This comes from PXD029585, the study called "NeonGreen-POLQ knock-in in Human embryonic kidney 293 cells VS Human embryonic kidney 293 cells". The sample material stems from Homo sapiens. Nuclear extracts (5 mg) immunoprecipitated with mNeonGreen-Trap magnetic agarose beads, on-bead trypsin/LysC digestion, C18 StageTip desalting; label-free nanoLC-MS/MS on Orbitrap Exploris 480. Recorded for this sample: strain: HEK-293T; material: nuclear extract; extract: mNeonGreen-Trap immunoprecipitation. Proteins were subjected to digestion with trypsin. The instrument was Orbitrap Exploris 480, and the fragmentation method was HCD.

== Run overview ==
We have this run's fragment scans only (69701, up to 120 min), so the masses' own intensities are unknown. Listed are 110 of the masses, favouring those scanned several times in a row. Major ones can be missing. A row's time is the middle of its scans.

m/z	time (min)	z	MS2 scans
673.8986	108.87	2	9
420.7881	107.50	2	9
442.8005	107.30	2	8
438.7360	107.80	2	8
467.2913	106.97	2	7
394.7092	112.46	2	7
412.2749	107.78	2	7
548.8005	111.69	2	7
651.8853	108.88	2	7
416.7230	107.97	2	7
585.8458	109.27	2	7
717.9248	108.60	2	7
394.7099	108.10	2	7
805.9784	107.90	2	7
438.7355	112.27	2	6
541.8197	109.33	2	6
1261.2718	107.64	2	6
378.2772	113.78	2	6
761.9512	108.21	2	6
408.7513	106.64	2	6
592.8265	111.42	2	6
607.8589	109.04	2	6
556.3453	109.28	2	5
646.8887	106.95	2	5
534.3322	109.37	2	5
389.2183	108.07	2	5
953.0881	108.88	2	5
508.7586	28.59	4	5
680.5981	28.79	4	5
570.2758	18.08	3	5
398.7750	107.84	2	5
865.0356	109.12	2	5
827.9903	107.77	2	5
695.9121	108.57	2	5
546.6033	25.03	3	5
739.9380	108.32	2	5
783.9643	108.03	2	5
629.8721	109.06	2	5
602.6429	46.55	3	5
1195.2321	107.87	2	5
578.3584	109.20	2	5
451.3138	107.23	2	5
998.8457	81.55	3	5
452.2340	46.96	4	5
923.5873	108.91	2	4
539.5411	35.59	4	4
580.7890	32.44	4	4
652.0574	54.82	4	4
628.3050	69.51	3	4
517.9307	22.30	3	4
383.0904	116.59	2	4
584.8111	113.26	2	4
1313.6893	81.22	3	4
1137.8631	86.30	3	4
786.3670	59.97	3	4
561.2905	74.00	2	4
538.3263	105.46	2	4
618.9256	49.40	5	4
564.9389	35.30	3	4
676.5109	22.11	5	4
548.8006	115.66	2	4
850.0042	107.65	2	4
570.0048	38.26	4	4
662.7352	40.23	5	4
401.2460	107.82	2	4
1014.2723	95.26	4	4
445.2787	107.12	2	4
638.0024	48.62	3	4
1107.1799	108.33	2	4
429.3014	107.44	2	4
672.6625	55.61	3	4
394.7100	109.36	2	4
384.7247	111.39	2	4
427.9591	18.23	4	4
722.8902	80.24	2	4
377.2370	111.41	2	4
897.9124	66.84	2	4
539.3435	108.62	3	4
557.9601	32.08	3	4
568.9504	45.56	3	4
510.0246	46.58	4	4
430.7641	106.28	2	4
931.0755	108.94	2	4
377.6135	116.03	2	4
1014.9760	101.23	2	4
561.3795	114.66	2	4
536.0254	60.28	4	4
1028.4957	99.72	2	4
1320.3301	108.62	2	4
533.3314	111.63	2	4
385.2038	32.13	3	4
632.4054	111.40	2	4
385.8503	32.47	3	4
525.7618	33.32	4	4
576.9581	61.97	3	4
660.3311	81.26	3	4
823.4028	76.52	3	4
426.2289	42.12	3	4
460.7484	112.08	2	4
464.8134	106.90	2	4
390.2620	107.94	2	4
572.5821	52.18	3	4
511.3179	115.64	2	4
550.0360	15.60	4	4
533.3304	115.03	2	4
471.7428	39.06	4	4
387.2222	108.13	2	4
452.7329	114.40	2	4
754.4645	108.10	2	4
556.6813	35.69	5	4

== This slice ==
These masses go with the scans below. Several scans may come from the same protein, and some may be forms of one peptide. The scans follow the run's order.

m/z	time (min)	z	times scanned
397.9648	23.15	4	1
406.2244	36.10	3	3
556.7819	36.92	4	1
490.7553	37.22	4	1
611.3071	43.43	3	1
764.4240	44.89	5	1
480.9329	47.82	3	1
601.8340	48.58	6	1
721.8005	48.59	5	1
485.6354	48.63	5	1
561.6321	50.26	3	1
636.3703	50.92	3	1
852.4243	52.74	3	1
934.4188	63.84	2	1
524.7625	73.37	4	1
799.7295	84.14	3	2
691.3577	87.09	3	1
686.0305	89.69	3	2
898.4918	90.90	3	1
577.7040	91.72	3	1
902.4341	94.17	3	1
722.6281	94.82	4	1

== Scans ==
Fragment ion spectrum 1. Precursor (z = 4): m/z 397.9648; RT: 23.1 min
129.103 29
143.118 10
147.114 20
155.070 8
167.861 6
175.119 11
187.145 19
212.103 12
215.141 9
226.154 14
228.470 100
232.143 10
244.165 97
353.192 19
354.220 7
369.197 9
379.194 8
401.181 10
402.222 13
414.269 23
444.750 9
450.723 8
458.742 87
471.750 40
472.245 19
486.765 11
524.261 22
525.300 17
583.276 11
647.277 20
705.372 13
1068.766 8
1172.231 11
Matches:
1. HKRPGEPNMQGIPK [90%]
From: Integrator complex subunit 6 (INTS6, Q9UL03)
Fragment annotation: 129.103 -> y_1-H2O, 147.114 -> y_1, 212.103 -> int PN, 226.154 -> y_2-H2O, 244.165 -> y_2, 353.192 -> b_6++, 414.269 -> y_4, 458.742 -> b_8++, 524.261 -> b_9++, 525.300 -> y_5-NH3, 705.372 -> b_6

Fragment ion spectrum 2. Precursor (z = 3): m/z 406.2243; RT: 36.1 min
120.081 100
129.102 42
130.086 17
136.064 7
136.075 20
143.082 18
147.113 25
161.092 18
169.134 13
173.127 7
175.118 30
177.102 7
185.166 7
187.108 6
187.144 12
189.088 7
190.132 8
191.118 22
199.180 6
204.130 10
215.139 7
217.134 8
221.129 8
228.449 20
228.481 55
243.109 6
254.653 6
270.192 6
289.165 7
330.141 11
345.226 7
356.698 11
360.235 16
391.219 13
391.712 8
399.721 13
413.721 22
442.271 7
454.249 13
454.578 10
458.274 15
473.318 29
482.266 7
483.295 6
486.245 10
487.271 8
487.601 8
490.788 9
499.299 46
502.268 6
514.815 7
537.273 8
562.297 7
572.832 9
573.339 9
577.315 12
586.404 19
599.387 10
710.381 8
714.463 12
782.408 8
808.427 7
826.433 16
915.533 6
Matches:
1. RLHTFGNPFK [99%]
From: Integrator complex subunit 6 (INTS6, Q9UL03) (or a close relative)
Fragment annotation: 120.081 -> imm F, 129.102 -> y_1-H2O, 130.086 -> y_1-NH3, 147.113 -> y_1, 204.130 -> b_3++, 254.653 -> b_4++, 270.192 -> b_2, 356.698 -> b_6++, 413.721 -> b_7++, 562.297 -> y_5, 808.427 -> b_7-H2O, 826.433 -> b_7

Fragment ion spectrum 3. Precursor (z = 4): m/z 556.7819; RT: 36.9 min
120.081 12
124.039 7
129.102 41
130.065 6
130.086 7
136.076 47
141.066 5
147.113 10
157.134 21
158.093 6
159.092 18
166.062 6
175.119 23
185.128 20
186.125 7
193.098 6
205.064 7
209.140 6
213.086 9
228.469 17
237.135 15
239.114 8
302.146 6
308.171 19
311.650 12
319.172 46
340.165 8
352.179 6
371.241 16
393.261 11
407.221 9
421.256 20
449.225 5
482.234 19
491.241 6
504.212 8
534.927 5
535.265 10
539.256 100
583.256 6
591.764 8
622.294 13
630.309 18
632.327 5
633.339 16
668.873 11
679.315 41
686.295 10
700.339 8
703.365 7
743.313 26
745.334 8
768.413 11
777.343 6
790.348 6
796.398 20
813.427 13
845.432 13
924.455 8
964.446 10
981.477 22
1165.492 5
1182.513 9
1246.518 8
Matches: none found
Several fragments fit a peptide of similar m/z: IAVHPDYQGM(+15.99)GYGSR, 3+, precursor 556.26. Ions: 175.119 -> y_1, 185.128 -> b_2, 319.172 -> y_3, 421.256 -> b_4, 482.234 -> y_4, 539.256 -> y_5, 633.339 -> b_6, 686.295 -> y_6, 743.313 -> y_7, 796.398 -> b_7, 924.455 -> b_8, 981.477 -> b_9, 1246.518 -> y_11

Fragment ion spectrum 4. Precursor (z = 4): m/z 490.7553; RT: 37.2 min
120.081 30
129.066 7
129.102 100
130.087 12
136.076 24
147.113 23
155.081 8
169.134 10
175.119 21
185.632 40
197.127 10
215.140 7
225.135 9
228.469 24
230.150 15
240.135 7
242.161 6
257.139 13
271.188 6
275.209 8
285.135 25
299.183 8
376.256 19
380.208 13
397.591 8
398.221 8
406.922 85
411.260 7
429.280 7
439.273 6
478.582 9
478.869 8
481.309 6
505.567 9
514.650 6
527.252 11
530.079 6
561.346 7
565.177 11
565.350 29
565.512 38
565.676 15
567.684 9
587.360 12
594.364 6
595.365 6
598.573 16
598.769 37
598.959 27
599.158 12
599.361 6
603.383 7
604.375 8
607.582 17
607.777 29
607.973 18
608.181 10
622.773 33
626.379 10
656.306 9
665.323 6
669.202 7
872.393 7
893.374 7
Matches:
1. HFLEESEKEDLNITKK [99%]
From: Metalloendopeptidase OMA1, mitochondrial (OMA1, Q96E52)
Fragment annotation: 120.081 -> imm F, 129.102 -> y_1-H2O, 130.087 -> y_1-NH3, 147.113 -> y_1, 257.139 -> a_2, 275.209 -> y_2, 285.135 -> b_2, 376.256 -> y_3, 380.208 -> b_3-H2O, 398.221 -> b_3, 478.582 -> y_12+++, 603.383 -> y_5, 622.773 -> b_10++, 656.306 -> b_5, 872.393 -> b_7

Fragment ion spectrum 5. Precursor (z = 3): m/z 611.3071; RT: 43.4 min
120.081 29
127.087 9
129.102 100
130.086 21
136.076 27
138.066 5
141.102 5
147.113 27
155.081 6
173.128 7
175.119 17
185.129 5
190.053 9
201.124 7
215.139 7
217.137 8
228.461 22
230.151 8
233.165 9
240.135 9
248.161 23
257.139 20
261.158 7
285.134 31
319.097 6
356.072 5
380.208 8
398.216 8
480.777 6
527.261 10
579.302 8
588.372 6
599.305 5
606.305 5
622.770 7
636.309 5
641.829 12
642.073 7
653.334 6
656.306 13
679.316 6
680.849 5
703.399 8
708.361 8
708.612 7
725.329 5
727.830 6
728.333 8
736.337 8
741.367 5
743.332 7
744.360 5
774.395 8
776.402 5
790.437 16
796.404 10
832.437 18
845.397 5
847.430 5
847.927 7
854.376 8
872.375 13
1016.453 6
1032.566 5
Compared with scan 4, the neutral mass is about 128.09 Da lighter. Shared peaks include that scan's b_2, b_3, b_5, b_7, b_10++ and y_1. Moved by the same mass: that scan's y_3 to 248.161 (y_2 here).
Matches:
1. HFLEESEKEDLNITK [99%]
From: Metalloendopeptidase OMA1, mitochondrial (OMA1, Q96E52)
Fragment annotation: 120.081 -> imm F, 129.102 -> y_1-H2O, 130.086 -> y_1-NH3, 147.113 -> y_1, 215.139 -> int IT, 230.151 -> y_2-H2O, 233.165 -> int FL-CO, 248.161 -> y_2, 257.139 -> a_2, 261.158 -> int FL, 285.134 -> b_2, 380.208 -> b_3-H2O, 398.216 -> b_3, 480.777 -> y_8++, 527.261 -> b_4, 588.372 -> y_5, 622.770 -> b_10++, 653.334 -> y_11++, 656.306 -> b_5, 679.316 -> b_11++, 703.399 -> y_6, 725.329 -> b_6-H2O, 727.830 -> b_12-NH3++, 728.333 -> b_12-NH3++ iso1, 736.337 -> b_12++, 743.332 -> b_6, 774.395 -> y_13++, 832.437 -> y_7, 847.927 -> y_14++, 854.376 -> b_7-H2O, 872.375 -> b_7

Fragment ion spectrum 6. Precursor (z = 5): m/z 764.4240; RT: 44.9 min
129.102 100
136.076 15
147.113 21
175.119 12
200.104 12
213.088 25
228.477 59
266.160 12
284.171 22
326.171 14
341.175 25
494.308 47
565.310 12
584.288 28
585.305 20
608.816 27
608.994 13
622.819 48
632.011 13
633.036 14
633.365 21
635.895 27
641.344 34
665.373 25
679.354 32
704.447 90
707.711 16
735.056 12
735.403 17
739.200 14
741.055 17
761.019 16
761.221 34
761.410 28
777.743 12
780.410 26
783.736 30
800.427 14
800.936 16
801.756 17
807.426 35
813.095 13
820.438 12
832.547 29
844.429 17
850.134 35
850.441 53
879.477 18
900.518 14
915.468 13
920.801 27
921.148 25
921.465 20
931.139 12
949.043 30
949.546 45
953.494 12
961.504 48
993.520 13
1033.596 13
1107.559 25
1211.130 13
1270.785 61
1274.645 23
Matches:
1. GRQQNPVVNNHIGGKGPPAPTTQAQPDLIKPLPLHK [99%]
From: Integrator complex subunit 6 (INTS6, Q9UL03)
Fragment annotation: 129.102 -> y_1-H2O, 147.113 -> y_1, 200.104 -> int QA, 213.088 -> int PD, 266.160 -> y_2-H2O, 284.171 -> y_2, 326.171 -> int PDL, 341.175 -> b_6++, 494.308 -> y_4, 584.288 -> b_5, 585.305 -> b_17+++, 622.819 -> b_11++, 633.036 -> y_17+++, 633.365 -> y_17+++ iso1, 635.895 -> y_11++, 641.344 -> b_19+++, 679.354 -> b_12++, 704.447 -> y_6, 741.055 -> b_22+++, 761.019 -> precursor-NH3^5, 761.221 -> precursor-NH3^5 iso1, 780.410 -> b_7, 783.736 -> b_23+++, 800.427 -> b_15++, 807.426 -> b_24+++, 820.438 -> b_16-NH3++, 832.547 -> y_7, 879.477 -> b_8, 900.518 -> y_16++, 920.801 -> b_27+++, 949.043 -> y_17++, 949.546 -> y_17++ iso1, 961.504 -> b_19++, 993.520 -> b_9, 1107.559 -> b_10, 1270.785 -> y_11, 1274.645 -> b_25++

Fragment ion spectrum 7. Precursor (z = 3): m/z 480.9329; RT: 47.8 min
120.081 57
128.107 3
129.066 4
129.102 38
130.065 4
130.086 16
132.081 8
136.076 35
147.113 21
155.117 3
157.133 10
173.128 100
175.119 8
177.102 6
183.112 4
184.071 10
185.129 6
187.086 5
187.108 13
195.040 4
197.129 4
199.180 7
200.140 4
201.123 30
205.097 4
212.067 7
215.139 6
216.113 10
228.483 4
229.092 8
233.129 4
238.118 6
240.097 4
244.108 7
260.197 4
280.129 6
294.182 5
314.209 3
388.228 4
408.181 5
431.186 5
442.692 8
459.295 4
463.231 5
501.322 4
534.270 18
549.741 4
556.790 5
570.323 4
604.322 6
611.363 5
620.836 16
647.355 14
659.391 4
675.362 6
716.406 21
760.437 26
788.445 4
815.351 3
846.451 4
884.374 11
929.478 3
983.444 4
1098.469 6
Matches:
1. SLKDRGFELTFK [70%]
From: Dolichyl-diphosphooligosaccharide--protein glycosyltransferase 48 kDa subunit (DDOST, P39656), if the peptide is right
Fragment annotation: 120.081 -> imm F, 129.102 -> y_1-H2O, 130.086 -> y_1-NH3, 147.113 -> y_1, 173.128 -> a_2, 183.112 -> b_2-H2O, 201.123 -> b_2, 294.182 -> y_2, 556.790 -> y_9++, 620.836 -> y_10++
Further peaks fit a co-eluting peptide: TVLIACNVK, 2+, precursor 480.78. Ions: 314.209 -> b_3, 463.231 -> y_4, 534.270 -> y_5, 647.355 -> y_6, 760.437 -> y_7

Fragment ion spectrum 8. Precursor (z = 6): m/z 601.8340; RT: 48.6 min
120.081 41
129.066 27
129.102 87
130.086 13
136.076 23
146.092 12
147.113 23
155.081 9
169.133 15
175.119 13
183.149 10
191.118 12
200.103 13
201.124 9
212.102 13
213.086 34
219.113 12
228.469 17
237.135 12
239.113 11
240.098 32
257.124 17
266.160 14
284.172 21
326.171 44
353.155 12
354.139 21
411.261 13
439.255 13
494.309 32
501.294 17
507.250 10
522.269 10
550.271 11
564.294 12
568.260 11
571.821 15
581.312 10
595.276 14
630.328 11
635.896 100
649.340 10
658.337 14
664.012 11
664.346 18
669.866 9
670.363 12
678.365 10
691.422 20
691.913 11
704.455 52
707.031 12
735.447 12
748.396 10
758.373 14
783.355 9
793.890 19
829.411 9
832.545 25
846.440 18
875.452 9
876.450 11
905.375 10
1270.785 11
Matches:
1. QQNPVVNNHIGGKGPPAPTTQAQPDLIKPLPLHK isolated at M+1 [40%]
2. QQNPVVNN(+0.98)HIGGKGPPAPTTQAQPDLIKPLPLHK [5%]
3. QQNPVVN(+0.98)NHIGGKGPPAPTTQAQPDLIKPLPLHK [5%]
From: Integrator complex subunit 6 (INTS6, Q9UL03), if the peptide is right
Fragment annotation, assuming the first: 129.102 -> y_1-H2O, 130.086 -> y_1-NH3, 147.113 -> y_1, 239.113 -> b_2-H2O, 240.098 -> b_2-NH3, 257.124 -> b_2, 266.160 -> y_2-H2O, 284.172 -> y_2, 326.171 -> int PDL, 353.155 -> b_3-H2O, 354.139 -> b_3-NH3, 439.255 -> int PDLI, 494.309 -> y_4, 507.250 -> b_9-H2O++, 635.896 -> y_11++, 649.340 -> b_6-NH3, 691.422 -> y_12-NH3++, 704.455 -> y_6, 735.447 -> y_13++, 832.545 -> y_7, 846.440 -> b_17-NH3++, 1270.785 -> y_11

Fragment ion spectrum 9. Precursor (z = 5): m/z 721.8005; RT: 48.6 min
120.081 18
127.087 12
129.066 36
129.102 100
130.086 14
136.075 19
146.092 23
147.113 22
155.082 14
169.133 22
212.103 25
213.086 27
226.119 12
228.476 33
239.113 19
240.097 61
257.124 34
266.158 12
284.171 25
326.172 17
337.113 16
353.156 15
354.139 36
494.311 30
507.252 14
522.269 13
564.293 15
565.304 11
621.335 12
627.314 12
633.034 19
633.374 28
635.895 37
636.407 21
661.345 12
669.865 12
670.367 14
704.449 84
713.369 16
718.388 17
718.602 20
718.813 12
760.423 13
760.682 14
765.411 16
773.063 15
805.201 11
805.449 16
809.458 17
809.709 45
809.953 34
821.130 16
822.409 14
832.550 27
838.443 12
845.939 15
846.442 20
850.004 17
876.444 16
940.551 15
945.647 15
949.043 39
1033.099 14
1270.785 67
Compared with scan 6, the neutral mass is about 213.12 Da lighter. Recurring here: that scan's y_2, y_4, y_6, y_7, y_11, y_11++, y_17++ and y_17+++.
Matches:
1. QQNPVVNNHIGGKGPPAPTTQAQPDLIKPLPLHK [90%]
From: Integrator complex subunit 6 (INTS6, Q9UL03)
Fragment annotation: 127.087 -> int GP-CO, 129.102 -> y_1-H2O, 130.086 -> y_1-NH3, 147.113 -> y_1, 155.082 -> int GP, 212.103 -> int NP, 213.086 -> int PD, 226.119 -> int QP, 239.113 -> b_2-H2O, 240.097 -> b_2-NH3, 257.124 -> b_2, 284.171 -> y_2, 326.172 -> int PDL, 353.156 -> b_3-H2O, 354.139 -> b_3-NH3, 494.311 -> y_4, 507.252 -> b_9-H2O++, 564.293 -> b_10-NH3++, 633.034 -> y_17+++, 633.374 -> y_17+++ iso1, 635.895 -> y_11++, 661.345 -> int PVVNNH, 704.449 -> y_6, 713.369 -> b_14-H2O++, 718.388 -> precursor-NH3^5, 821.130 -> y_24+++, 832.550 -> y_7, 845.939 -> b_17-H2O++, 846.442 -> b_17-NH3++, 850.004 -> y_15++, 876.444 -> b_8-H2O, 940.551 -> y_17-NH3++, 949.043 -> y_17++, 1033.099 -> y_19++, 1270.785 -> y_11

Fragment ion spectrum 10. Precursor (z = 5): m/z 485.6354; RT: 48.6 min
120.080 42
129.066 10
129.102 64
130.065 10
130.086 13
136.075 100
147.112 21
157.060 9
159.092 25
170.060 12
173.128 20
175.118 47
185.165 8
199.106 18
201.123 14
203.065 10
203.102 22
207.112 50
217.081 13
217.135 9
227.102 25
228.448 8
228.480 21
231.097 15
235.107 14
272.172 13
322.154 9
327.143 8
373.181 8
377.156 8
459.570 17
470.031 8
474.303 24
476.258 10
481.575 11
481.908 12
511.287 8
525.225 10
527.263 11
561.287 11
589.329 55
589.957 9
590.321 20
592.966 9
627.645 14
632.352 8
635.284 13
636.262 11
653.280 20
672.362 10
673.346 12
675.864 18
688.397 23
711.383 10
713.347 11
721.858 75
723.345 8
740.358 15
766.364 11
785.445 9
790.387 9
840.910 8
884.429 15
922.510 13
Matches:
1. MPEWLSTHPSHGNRVEYLDR [90%]
From: Metalloendopeptidase OMA1, mitochondrial (OMA1, Q96E52)
Fragment annotation: 136.075 -> imm Y, 159.092 -> imm W, 175.118 -> y_1, 481.575 -> y_12+++, 481.908 -> y_12+++ iso1, 527.263 -> y_13+++, 561.287 -> y_9++, 589.957 -> y_15+++, 627.645 -> y_16+++, 713.347 -> y_12-NH3++, 721.858 -> y_12++, 790.387 -> y_13++, 840.910 -> y_14++, 884.429 -> y_15++

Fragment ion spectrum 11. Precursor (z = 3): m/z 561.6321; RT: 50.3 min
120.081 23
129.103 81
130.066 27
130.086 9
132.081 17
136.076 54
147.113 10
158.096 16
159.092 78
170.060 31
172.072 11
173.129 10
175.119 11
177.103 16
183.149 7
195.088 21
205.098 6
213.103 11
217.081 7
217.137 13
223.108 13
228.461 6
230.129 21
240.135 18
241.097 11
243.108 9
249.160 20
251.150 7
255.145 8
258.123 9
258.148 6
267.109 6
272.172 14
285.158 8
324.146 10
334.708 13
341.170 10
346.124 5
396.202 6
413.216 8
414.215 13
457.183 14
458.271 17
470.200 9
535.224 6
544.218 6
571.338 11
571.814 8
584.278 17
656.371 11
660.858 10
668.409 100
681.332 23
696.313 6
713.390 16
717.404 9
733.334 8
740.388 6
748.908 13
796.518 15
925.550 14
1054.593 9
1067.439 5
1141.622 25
Matches:
1. WANGLSEEKPLSVPR [99%]
From: Transmembrane protein 161A (TMEM161A, Q9NX61)
Fragment annotation: 159.092 -> imm W, 175.119 -> y_1, 230.129 -> a_2, 240.135 -> int GLS-H2O, 243.108 -> int ANG, 255.145 -> y_2-NH3, 258.123 -> b_2, 258.148 -> int GLS, 272.172 -> y_2, 285.158 -> int NGL, 334.708 -> y_6++, 346.124 -> int SEE, 458.271 -> y_4, 656.371 -> y_12++, 668.409 -> y_6, 713.390 -> y_13++, 740.388 -> y_14-NH3++, 748.908 -> y_14++, 925.550 -> y_8, 1054.593 -> y_9, 1141.622 -> y_10

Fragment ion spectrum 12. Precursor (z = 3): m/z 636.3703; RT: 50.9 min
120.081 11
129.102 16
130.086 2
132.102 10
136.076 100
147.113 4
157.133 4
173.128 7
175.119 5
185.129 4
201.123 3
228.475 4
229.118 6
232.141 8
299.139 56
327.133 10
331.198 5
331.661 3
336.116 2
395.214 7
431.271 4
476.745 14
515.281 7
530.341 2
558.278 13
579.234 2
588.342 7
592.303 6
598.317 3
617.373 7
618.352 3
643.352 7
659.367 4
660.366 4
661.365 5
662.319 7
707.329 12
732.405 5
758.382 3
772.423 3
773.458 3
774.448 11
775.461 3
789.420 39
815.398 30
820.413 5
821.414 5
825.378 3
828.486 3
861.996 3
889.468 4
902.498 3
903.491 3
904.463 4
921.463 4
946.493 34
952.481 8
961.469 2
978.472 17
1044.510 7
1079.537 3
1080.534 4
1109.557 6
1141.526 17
Matches:
1. LAALKRPDDVPLSLSPSK [90%]
From: Leucine-rich repeat and WD repeat-containing protein 1 (LRWD1, Q9UFC0)
Fragment annotation: 129.102 -> y_1-H2O, 130.086 -> y_1-NH3, 147.113 -> y_1, 157.133 -> a_2, 185.129 -> b_2, 331.198 -> y_3, 618.352 -> y_6, 828.486 -> y_8, 861.996 -> y_16++
Further peaks fit a co-eluting peptide: KGTDIM(+15.99)YTGTLDCWRK, 3+, precursor 635.31. Ions: 515.281 -> b_5, 592.303 -> y_4, 662.319 -> b_6, 707.329 -> y_5, 820.413 -> y_6, 825.378 -> b_7, 921.463 -> y_7, 1079.537 -> y_9

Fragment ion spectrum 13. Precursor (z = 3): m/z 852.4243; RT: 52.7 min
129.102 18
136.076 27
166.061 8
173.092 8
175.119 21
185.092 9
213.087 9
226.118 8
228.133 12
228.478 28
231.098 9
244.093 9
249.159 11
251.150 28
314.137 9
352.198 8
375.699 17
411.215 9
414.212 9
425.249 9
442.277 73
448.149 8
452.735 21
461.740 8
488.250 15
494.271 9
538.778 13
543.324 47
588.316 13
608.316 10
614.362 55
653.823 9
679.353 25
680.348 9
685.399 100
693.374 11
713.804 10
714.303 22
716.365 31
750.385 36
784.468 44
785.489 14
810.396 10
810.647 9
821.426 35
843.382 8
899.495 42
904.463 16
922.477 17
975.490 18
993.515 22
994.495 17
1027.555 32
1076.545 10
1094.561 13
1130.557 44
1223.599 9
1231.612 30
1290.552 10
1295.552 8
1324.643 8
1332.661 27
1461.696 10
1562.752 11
Matches:
1. LHTAANAAATATETTCQDVAATPVAR [99%]
From: Large ribosomal subunit protein mL65 (MRPS30, Q9NP92)
Fragment annotation: 173.092 -> int TA, 175.119 -> y_1, 213.087 -> int TE-H2O, 231.098 -> int TE, 244.093 -> int QD, 251.150 -> b_2, 352.198 -> b_3, 375.699 -> b_8++, 411.215 -> b_9++, 425.249 -> y_4-NH3, 442.277 -> y_4, 448.149 -> int TCQD, 452.735 -> b_10-H2O++, 461.740 -> b_10++, 488.250 -> b_11-H2O++, 494.271 -> b_5, 538.778 -> b_12-H2O++, 543.324 -> y_5, 608.316 -> b_6, 614.362 -> y_6, 653.823 -> b_14-H2O++, 679.353 -> b_7, 685.399 -> y_7, 750.385 -> b_8, 784.468 -> y_8, 821.426 -> b_9, 899.495 -> y_9, 904.463 -> b_10-H2O, 922.477 -> b_10, 975.490 -> b_11-H2O, 993.515 -> b_11, 1027.555 -> y_10, 1076.545 -> b_12-H2O, 1094.561 -> b_12, 1130.557 -> y_11, 1223.599 -> b_13, 1231.612 -> y_12, 1324.643 -> b_14, 1332.661 -> y_13, 1461.696 -> y_14, 1562.752 -> y_15

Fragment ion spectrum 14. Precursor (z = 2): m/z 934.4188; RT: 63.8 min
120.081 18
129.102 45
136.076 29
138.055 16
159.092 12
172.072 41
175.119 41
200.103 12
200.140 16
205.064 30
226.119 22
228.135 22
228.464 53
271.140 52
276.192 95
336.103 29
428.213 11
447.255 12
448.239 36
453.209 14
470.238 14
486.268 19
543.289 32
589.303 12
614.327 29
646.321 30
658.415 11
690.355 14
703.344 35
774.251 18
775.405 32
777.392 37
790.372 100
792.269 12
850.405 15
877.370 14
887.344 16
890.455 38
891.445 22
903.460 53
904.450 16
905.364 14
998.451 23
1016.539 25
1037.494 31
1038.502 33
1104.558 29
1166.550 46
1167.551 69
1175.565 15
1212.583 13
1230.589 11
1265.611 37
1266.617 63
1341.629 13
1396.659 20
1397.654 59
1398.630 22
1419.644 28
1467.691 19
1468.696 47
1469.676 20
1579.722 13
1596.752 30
Matches:
1. GM(+15.99)MIDEADEFVAGPQNK [80%]
2. GMM(+15.99)IDEADEFVAGPQNK [10%]
From: Integrator complex subunit 6 (INTS6, Q9UL03) (or a close relative)
Fragment annotation, assuming the first: 120.081 -> imm F, 129.102 -> y_1-H2O, 205.064 -> b_2, 336.103 -> b_3, 486.268 -> y_4, 543.289 -> y_5, 614.327 -> y_6, 1175.565 -> y_11, 1419.644 -> y_13

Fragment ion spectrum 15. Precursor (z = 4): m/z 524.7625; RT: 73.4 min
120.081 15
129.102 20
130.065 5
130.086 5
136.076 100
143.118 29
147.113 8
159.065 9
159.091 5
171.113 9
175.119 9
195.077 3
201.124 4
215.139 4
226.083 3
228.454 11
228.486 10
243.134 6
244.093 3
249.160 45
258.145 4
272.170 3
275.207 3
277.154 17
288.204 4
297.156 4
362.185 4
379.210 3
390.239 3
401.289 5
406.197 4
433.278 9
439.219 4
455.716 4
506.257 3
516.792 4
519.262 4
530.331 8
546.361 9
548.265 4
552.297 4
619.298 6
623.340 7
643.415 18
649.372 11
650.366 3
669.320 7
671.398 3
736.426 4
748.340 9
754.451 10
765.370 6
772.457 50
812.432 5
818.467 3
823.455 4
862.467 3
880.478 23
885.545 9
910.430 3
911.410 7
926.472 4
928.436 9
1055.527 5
Matches:
1. QLHWAEYIENYCLGTKK [99%]
From: Fatty acyl-CoA reductase 1 (FAR1, Q8WVX9)
Fragment annotation: 129.102 -> y_1-H2O, 130.086 -> y_1-NH3, 136.076 -> imm Y, 147.113 -> y_1, 159.091 -> imm W, 275.207 -> y_2, 362.185 -> b_3-NH3, 379.210 -> b_3, 406.197 -> int EYI, 433.278 -> y_4, 455.716 -> b_7-H2O++, 519.262 -> y_9-H2O++, 546.361 -> y_5, 548.265 -> b_4-NH3, 619.298 -> b_5-NH3, 649.372 -> y_6, 748.340 -> b_6-NH3, 765.370 -> b_6, 812.432 -> y_7, 910.430 -> b_7-H2O, 911.410 -> b_15++, 926.472 -> y_8, 928.436 -> b_7, 1055.527 -> y_9

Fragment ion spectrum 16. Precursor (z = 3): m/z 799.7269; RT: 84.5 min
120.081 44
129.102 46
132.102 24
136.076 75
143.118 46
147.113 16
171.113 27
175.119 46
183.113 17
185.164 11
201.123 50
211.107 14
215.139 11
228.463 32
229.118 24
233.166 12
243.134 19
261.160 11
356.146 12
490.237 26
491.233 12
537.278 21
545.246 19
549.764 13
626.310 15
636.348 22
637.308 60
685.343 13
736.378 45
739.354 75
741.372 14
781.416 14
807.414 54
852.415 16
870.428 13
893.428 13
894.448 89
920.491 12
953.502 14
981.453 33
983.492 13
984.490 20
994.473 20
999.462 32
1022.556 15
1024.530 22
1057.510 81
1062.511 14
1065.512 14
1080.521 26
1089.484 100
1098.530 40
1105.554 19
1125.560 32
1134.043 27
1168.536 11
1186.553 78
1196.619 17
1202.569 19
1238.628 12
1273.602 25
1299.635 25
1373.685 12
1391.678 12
Matches:
1. EVEGKTPEEVIEYSAVFWER [99%]
From: SWI/SNF-related matrix-associated actin-dependent regulator of chromatin subfamily A member 5 (SMARCA5, O60264)
Fragment annotation: 120.081 -> imm F, 136.076 -> imm Y, 143.118 -> int AV-CO, 171.113 -> int AV, 175.119 -> y_1, 201.123 -> a_2, 211.107 -> b_2-H2O, 215.139 -> int IE-CO, 229.118 -> b_2, 243.134 -> int IE, 356.146 -> int PEE, 490.237 -> y_3, 491.233 -> b_9-H2O++, 549.764 -> b_10++, 626.310 -> b_6-H2O, 637.308 -> y_4, 736.378 -> y_5, 741.372 -> b_7, 807.414 -> y_6, 852.415 -> b_8-H2O, 894.448 -> y_7, 981.453 -> b_9-H2O, 999.462 -> b_9, 1057.510 -> y_8, 1080.521 -> b_10-H2O, 1098.530 -> b_10, 1125.560 -> y_19-H2O++, 1168.536 -> y_9-H2O, 1186.553 -> y_9, 1299.635 -> y_10

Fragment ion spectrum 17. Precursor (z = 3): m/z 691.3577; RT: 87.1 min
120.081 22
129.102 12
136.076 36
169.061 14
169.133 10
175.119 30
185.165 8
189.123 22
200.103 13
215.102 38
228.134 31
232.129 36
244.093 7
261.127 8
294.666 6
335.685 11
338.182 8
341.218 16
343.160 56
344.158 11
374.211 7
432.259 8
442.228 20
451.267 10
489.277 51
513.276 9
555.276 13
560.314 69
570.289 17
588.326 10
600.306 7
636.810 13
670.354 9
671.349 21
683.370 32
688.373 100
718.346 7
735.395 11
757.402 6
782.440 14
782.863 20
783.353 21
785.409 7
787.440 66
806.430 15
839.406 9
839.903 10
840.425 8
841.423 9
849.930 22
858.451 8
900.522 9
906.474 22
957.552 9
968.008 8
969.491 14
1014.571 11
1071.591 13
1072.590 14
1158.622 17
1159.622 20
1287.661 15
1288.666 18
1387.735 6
Matches:
1. M(+15.99)LIEQLENFLDEIHRR [90%]
From: Integrator complex subunit 6 (INTS6, Q9UL03)
Fragment annotation: 120.081 -> imm F, 175.119 -> y_1, 261.127 -> b_2, 374.211 -> b_3, 785.409 -> y_12++, 841.423 -> y_13-NH3++, 849.930 -> y_13++, 906.474 -> y_14++

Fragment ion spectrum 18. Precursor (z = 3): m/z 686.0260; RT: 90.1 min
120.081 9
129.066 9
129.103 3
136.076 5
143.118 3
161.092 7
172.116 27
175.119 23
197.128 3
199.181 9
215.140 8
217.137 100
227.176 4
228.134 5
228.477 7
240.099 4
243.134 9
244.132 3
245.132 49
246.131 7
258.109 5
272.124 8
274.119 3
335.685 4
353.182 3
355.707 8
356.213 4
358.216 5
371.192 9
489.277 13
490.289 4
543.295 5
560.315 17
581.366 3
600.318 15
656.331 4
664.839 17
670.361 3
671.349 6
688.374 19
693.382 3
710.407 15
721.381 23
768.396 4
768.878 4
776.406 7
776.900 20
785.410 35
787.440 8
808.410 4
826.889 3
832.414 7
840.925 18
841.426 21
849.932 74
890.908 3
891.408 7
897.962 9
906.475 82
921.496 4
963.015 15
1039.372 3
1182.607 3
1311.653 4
Relative to scan 17, the neutral mass is about 16.00 Da lighter. Recurring here: that scan's y_1, y_12++, y_13++ and y_14++. Moved by the same mass: that scan's b_2 to 245.132, b_3 to 358.216.
Matches:
1. MLIEQLENFLDEIHRR [99%]
From: Integrator complex subunit 6 (INTS6, Q9UL03)
Fragment annotation: 120.081 -> imm F, 175.119 -> y_1, 199.181 -> int LI-CO, 215.140 -> int IE-CO, 217.137 -> a_2, 227.176 -> int LI, 240.099 -> int EQ-H2O, 243.134 -> int IE, 245.132 -> b_2, 258.109 -> int EQ, 353.182 -> int IEQ-H2O, 355.707 -> y_5++, 358.216 -> b_3, 371.192 -> int IEQ, 543.295 -> y_8++, 581.366 -> y_4, 600.318 -> y_9++, 656.331 -> y_10-NH3++, 664.839 -> y_10++, 693.382 -> y_5-NH3, 710.407 -> y_5, 721.381 -> y_11++, 776.406 -> y_12-H2O++, 776.900 -> y_12-NH3++, 785.410 -> y_12++, 808.410 -> y_6-NH3, 840.925 -> y_13-H2O++, 841.426 -> y_13-NH3++, 849.932 -> y_13++, 897.962 -> y_14-NH3++, 906.475 -> y_14++, 921.496 -> y_7-NH3, 963.015 -> y_15++, 1182.607 -> y_9-NH3, 1311.653 -> y_10-NH3

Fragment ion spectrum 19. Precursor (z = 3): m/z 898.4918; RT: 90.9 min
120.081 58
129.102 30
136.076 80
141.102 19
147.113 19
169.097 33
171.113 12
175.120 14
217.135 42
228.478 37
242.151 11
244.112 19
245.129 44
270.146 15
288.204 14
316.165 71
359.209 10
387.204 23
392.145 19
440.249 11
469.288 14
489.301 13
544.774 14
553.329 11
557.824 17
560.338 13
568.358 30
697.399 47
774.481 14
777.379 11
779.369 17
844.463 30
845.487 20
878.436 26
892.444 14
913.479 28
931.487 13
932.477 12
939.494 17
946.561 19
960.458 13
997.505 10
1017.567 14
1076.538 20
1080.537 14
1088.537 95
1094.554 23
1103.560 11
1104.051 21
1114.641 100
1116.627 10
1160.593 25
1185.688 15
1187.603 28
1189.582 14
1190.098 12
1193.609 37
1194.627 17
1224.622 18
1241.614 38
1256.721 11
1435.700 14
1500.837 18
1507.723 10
Matches:
1. IPTAGIYGASYVPFAAPATATIATLQK [99%]
From: RNA-binding protein 47 (RBM47, A0AV96)
Fragment annotation: 120.081 -> imm F, 129.102 -> y_1-H2O, 136.076 -> imm Y, 147.113 -> y_1, 242.151 -> int AGI, 270.146 -> int PTA, 316.165 -> int PFA, 387.204 -> int PFAA, 440.249 -> b_5, 489.301 -> y_4, 553.329 -> b_6, 557.824 -> y_11++, 560.338 -> y_5, 774.481 -> y_7, 844.463 -> b_9, 913.479 -> b_10-H2O, 931.487 -> b_10, 946.561 -> y_9, 1076.538 -> b_11-H2O, 1094.554 -> b_11, 1114.641 -> y_11, 1185.688 -> y_12, 1193.609 -> b_12, 1256.721 -> y_13, 1500.837 -> y_15

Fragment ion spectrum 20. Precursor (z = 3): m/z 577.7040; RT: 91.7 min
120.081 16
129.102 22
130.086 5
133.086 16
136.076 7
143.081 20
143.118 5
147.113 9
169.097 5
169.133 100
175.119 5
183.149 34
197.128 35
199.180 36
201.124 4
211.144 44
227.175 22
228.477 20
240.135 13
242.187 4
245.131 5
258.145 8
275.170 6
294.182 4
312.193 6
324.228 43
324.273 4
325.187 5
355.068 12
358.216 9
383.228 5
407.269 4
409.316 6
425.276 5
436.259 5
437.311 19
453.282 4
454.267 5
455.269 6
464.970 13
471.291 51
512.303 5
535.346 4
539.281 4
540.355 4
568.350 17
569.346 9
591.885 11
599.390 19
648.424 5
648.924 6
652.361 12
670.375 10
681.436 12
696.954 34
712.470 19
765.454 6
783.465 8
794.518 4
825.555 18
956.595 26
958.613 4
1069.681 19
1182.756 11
Matches:
1. AAPVPLLLMILKPVQK [99%]
From: Metalloendopeptidase OMA1, mitochondrial (OMA1, Q96E52)
Fragment annotation: 129.102 -> y_1-H2O, 130.086 -> y_1-NH3, 143.081 -> b_2, 147.113 -> y_1, 240.135 -> b_3, 258.145 -> y_2-NH3, 275.170 -> y_2, 294.182 -> int PVP, 324.228 -> int PLL, 325.187 -> int PVQ, 358.216 -> int LLM, 436.259 -> b_5, 437.311 -> int PLLL, 453.282 -> y_4-H2O, 454.267 -> y_4-NH3, 471.291 -> y_4, 535.346 -> y_9++, 568.350 -> int PLLLM, 591.885 -> y_10++, 599.390 -> y_5, 648.424 -> y_11++, 648.924 -> y_11++ iso1, 681.436 -> int PLLLMI, 696.954 -> y_12++, 712.470 -> y_6, 825.555 -> y_7, 956.595 -> y_8, 1069.681 -> y_9, 1182.756 -> y_10

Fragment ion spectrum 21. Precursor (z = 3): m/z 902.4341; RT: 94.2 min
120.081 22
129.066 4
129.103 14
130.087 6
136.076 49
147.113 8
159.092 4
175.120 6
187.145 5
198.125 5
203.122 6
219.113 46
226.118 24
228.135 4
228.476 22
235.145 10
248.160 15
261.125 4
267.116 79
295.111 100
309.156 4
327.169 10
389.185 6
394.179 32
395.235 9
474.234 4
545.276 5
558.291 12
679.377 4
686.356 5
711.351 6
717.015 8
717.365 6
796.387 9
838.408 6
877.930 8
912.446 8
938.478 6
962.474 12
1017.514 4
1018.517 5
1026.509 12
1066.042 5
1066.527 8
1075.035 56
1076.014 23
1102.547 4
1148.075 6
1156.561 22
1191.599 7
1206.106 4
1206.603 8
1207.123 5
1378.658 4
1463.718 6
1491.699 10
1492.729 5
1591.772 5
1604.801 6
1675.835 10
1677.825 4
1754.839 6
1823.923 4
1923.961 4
Matches:
1. YMVYPQTFALNADRWYQYFTK [99%]
From: Large ribosomal subunit protein mL65 (MRPS30, Q9NP92)
Fragment annotation: 120.081 -> imm F, 129.103 -> y_1-H2O, 130.087 -> y_1-NH3, 136.076 -> imm Y, 147.113 -> y_1, 159.092 -> imm W, 198.125 -> int PQ-CO, 219.113 -> int FA, 226.118 -> int PQ, 228.135 -> int LN, 248.160 -> y_2, 261.125 -> int YP, 267.116 -> a_2, 295.111 -> b_2, 309.156 -> int PQT-H2O, 327.169 -> int PQT, 389.185 -> int YPQ, 394.179 -> b_3, 395.235 -> y_3, 474.234 -> int PQTF, 545.276 -> int PQTFA, 558.291 -> y_4, 686.356 -> y_5, 838.408 -> y_13++, 962.474 -> y_15++, 1017.514 -> y_16-H2O++, 1026.509 -> y_16++, 1066.042 -> y_17-H2O++, 1066.527 -> y_17-NH3++, 1075.035 -> y_17++, 1156.561 -> y_18++, 1191.599 -> y_8, 1206.106 -> y_19++, 1206.603 -> y_19++ iso1, 1491.699 -> y_11, 1604.801 -> y_12, 1675.835 -> y_13, 1923.961 -> y_15

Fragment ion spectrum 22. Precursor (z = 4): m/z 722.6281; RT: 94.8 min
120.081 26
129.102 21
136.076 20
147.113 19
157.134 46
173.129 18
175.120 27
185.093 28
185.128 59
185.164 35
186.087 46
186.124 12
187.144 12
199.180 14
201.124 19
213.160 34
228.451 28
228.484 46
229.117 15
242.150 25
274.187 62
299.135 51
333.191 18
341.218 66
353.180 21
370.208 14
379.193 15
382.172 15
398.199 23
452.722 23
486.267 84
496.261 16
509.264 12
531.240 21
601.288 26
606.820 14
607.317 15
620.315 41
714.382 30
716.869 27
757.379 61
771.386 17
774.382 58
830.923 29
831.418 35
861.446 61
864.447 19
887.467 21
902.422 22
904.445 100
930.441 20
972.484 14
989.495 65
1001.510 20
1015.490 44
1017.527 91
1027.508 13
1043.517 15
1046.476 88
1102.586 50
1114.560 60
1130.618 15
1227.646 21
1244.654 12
Matches:
1. LALSEEDKEVIIDSTNIIFHCAATVR [99%]
From: Fatty acyl-CoA reductase 1 (FAR1, Q8WVX9)
Fragment annotation: 120.081 -> imm F, 157.134 -> a_2, 173.129 -> int LS-CO, 175.120 -> y_1, 185.128 -> b_2, 185.164 -> int VI-CO, 201.124 -> int LS, 213.160 -> int VI, 229.117 -> int EV, 274.187 -> y_2, 341.218 -> int NII, 379.193 -> y_7++, 452.722 -> y_8++, 509.264 -> y_9++, 620.315 -> y_6, 716.869 -> y_13++, 757.379 -> y_7, 774.382 -> y_14++, 830.923 -> y_15++, 831.418 -> y_15++ iso1, 887.467 -> y_16++, 904.445 -> y_8, 1001.510 -> y_18++, 1015.490 -> b_9, 1017.527 -> y_9, 1114.560 -> b_10, 1130.618 -> y_10, 1227.646 -> b_11, 1244.654 -> y_11

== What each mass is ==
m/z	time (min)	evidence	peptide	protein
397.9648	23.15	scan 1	HKRPGEPNMQGIPK	INTS6
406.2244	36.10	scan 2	RLHTFGNPFK	INTS6 (or a close relative)
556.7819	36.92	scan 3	unknown	-
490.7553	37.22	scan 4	HFLEESEKEDLNITKK	OMA1
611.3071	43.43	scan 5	HFLEESEKEDLNITK	OMA1
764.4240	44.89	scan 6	GRQQNPVVNNHIGGKGPPAPTTQAQPDLIKPLPLHK	INTS6
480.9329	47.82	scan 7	SLKDRGFELTFK (uncertain)	DDOST, if the peptide is right
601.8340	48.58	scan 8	QQNPVVNNHIGGKGPPAPTTQAQPDLIKPLPLHK isolated at M+1 (only a guess)	INTS6, if the peptide is right
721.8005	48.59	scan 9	QQNPVVNNHIGGKGPPAPTTQAQPDLIKPLPLHK	INTS6
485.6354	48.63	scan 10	MPEWLSTHPSHGNRVEYLDR	OMA1
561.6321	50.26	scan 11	WANGLSEEKPLSVPR	TMEM161A
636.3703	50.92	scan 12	LAALKRPDDVPLSLSPSK	LRWD1
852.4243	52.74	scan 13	LHTAANAAATATETTCQDVAATPVAR	MRPS30
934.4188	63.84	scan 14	GM(+15.99)MIDEADEFVAGPQNK (site uncertain)	INTS6 (or a close relative)
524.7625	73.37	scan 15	QLHWAEYIENYCLGTKK	FAR1
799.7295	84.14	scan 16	EVEGKTPEEVIEYSAVFWER	SMARCA5
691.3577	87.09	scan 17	M(+15.99)LIEQLENFLDEIHRR	INTS6
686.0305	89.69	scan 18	MLIEQLENFLDEIHRR	INTS6
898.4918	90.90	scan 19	IPTAGIYGASYVPFAAPATATIATLQK	RBM47
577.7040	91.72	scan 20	AAPVPLLLMILKPVQK	OMA1
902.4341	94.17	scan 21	YMVYPQTFALNADRWYQYFTK	MRPS30
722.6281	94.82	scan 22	LALSEEDKEVIIDSTNIIFHCAATVR	FAR1

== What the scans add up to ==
- Scans 1, 2, 6, 9, 14, 17 and 18: 6 peptides of Integrator complex subunit 6 (INTS6, Q9UL03). These scans cover residues 611-620, 625-655, 666-701 and 862-877 of its 887 residues. 2 of the peptides could also come from a close relative. Scan 8 may belong here too.
- Scans 4, 5, 10 and 20: 4 peptides of Metalloendopeptidase OMA1, mitochondrial (OMA1, Q96E52). These scans cover residues 144-159, 432-451 and 483-498 of its 524 residues.
- Scans 13 and 21: 2 peptides of Large ribosomal subunit protein mL65 (MRPS30, Q9NP92). These scans cover residues 18-43 and 91-111 of its 439 residues.
- Scans 15 and 22: 2 peptides of Fatty acyl-CoA reductase 1 (FAR1, Q8WVX9). These scans cover residues 91-116 and 427-443 of its 515 residues.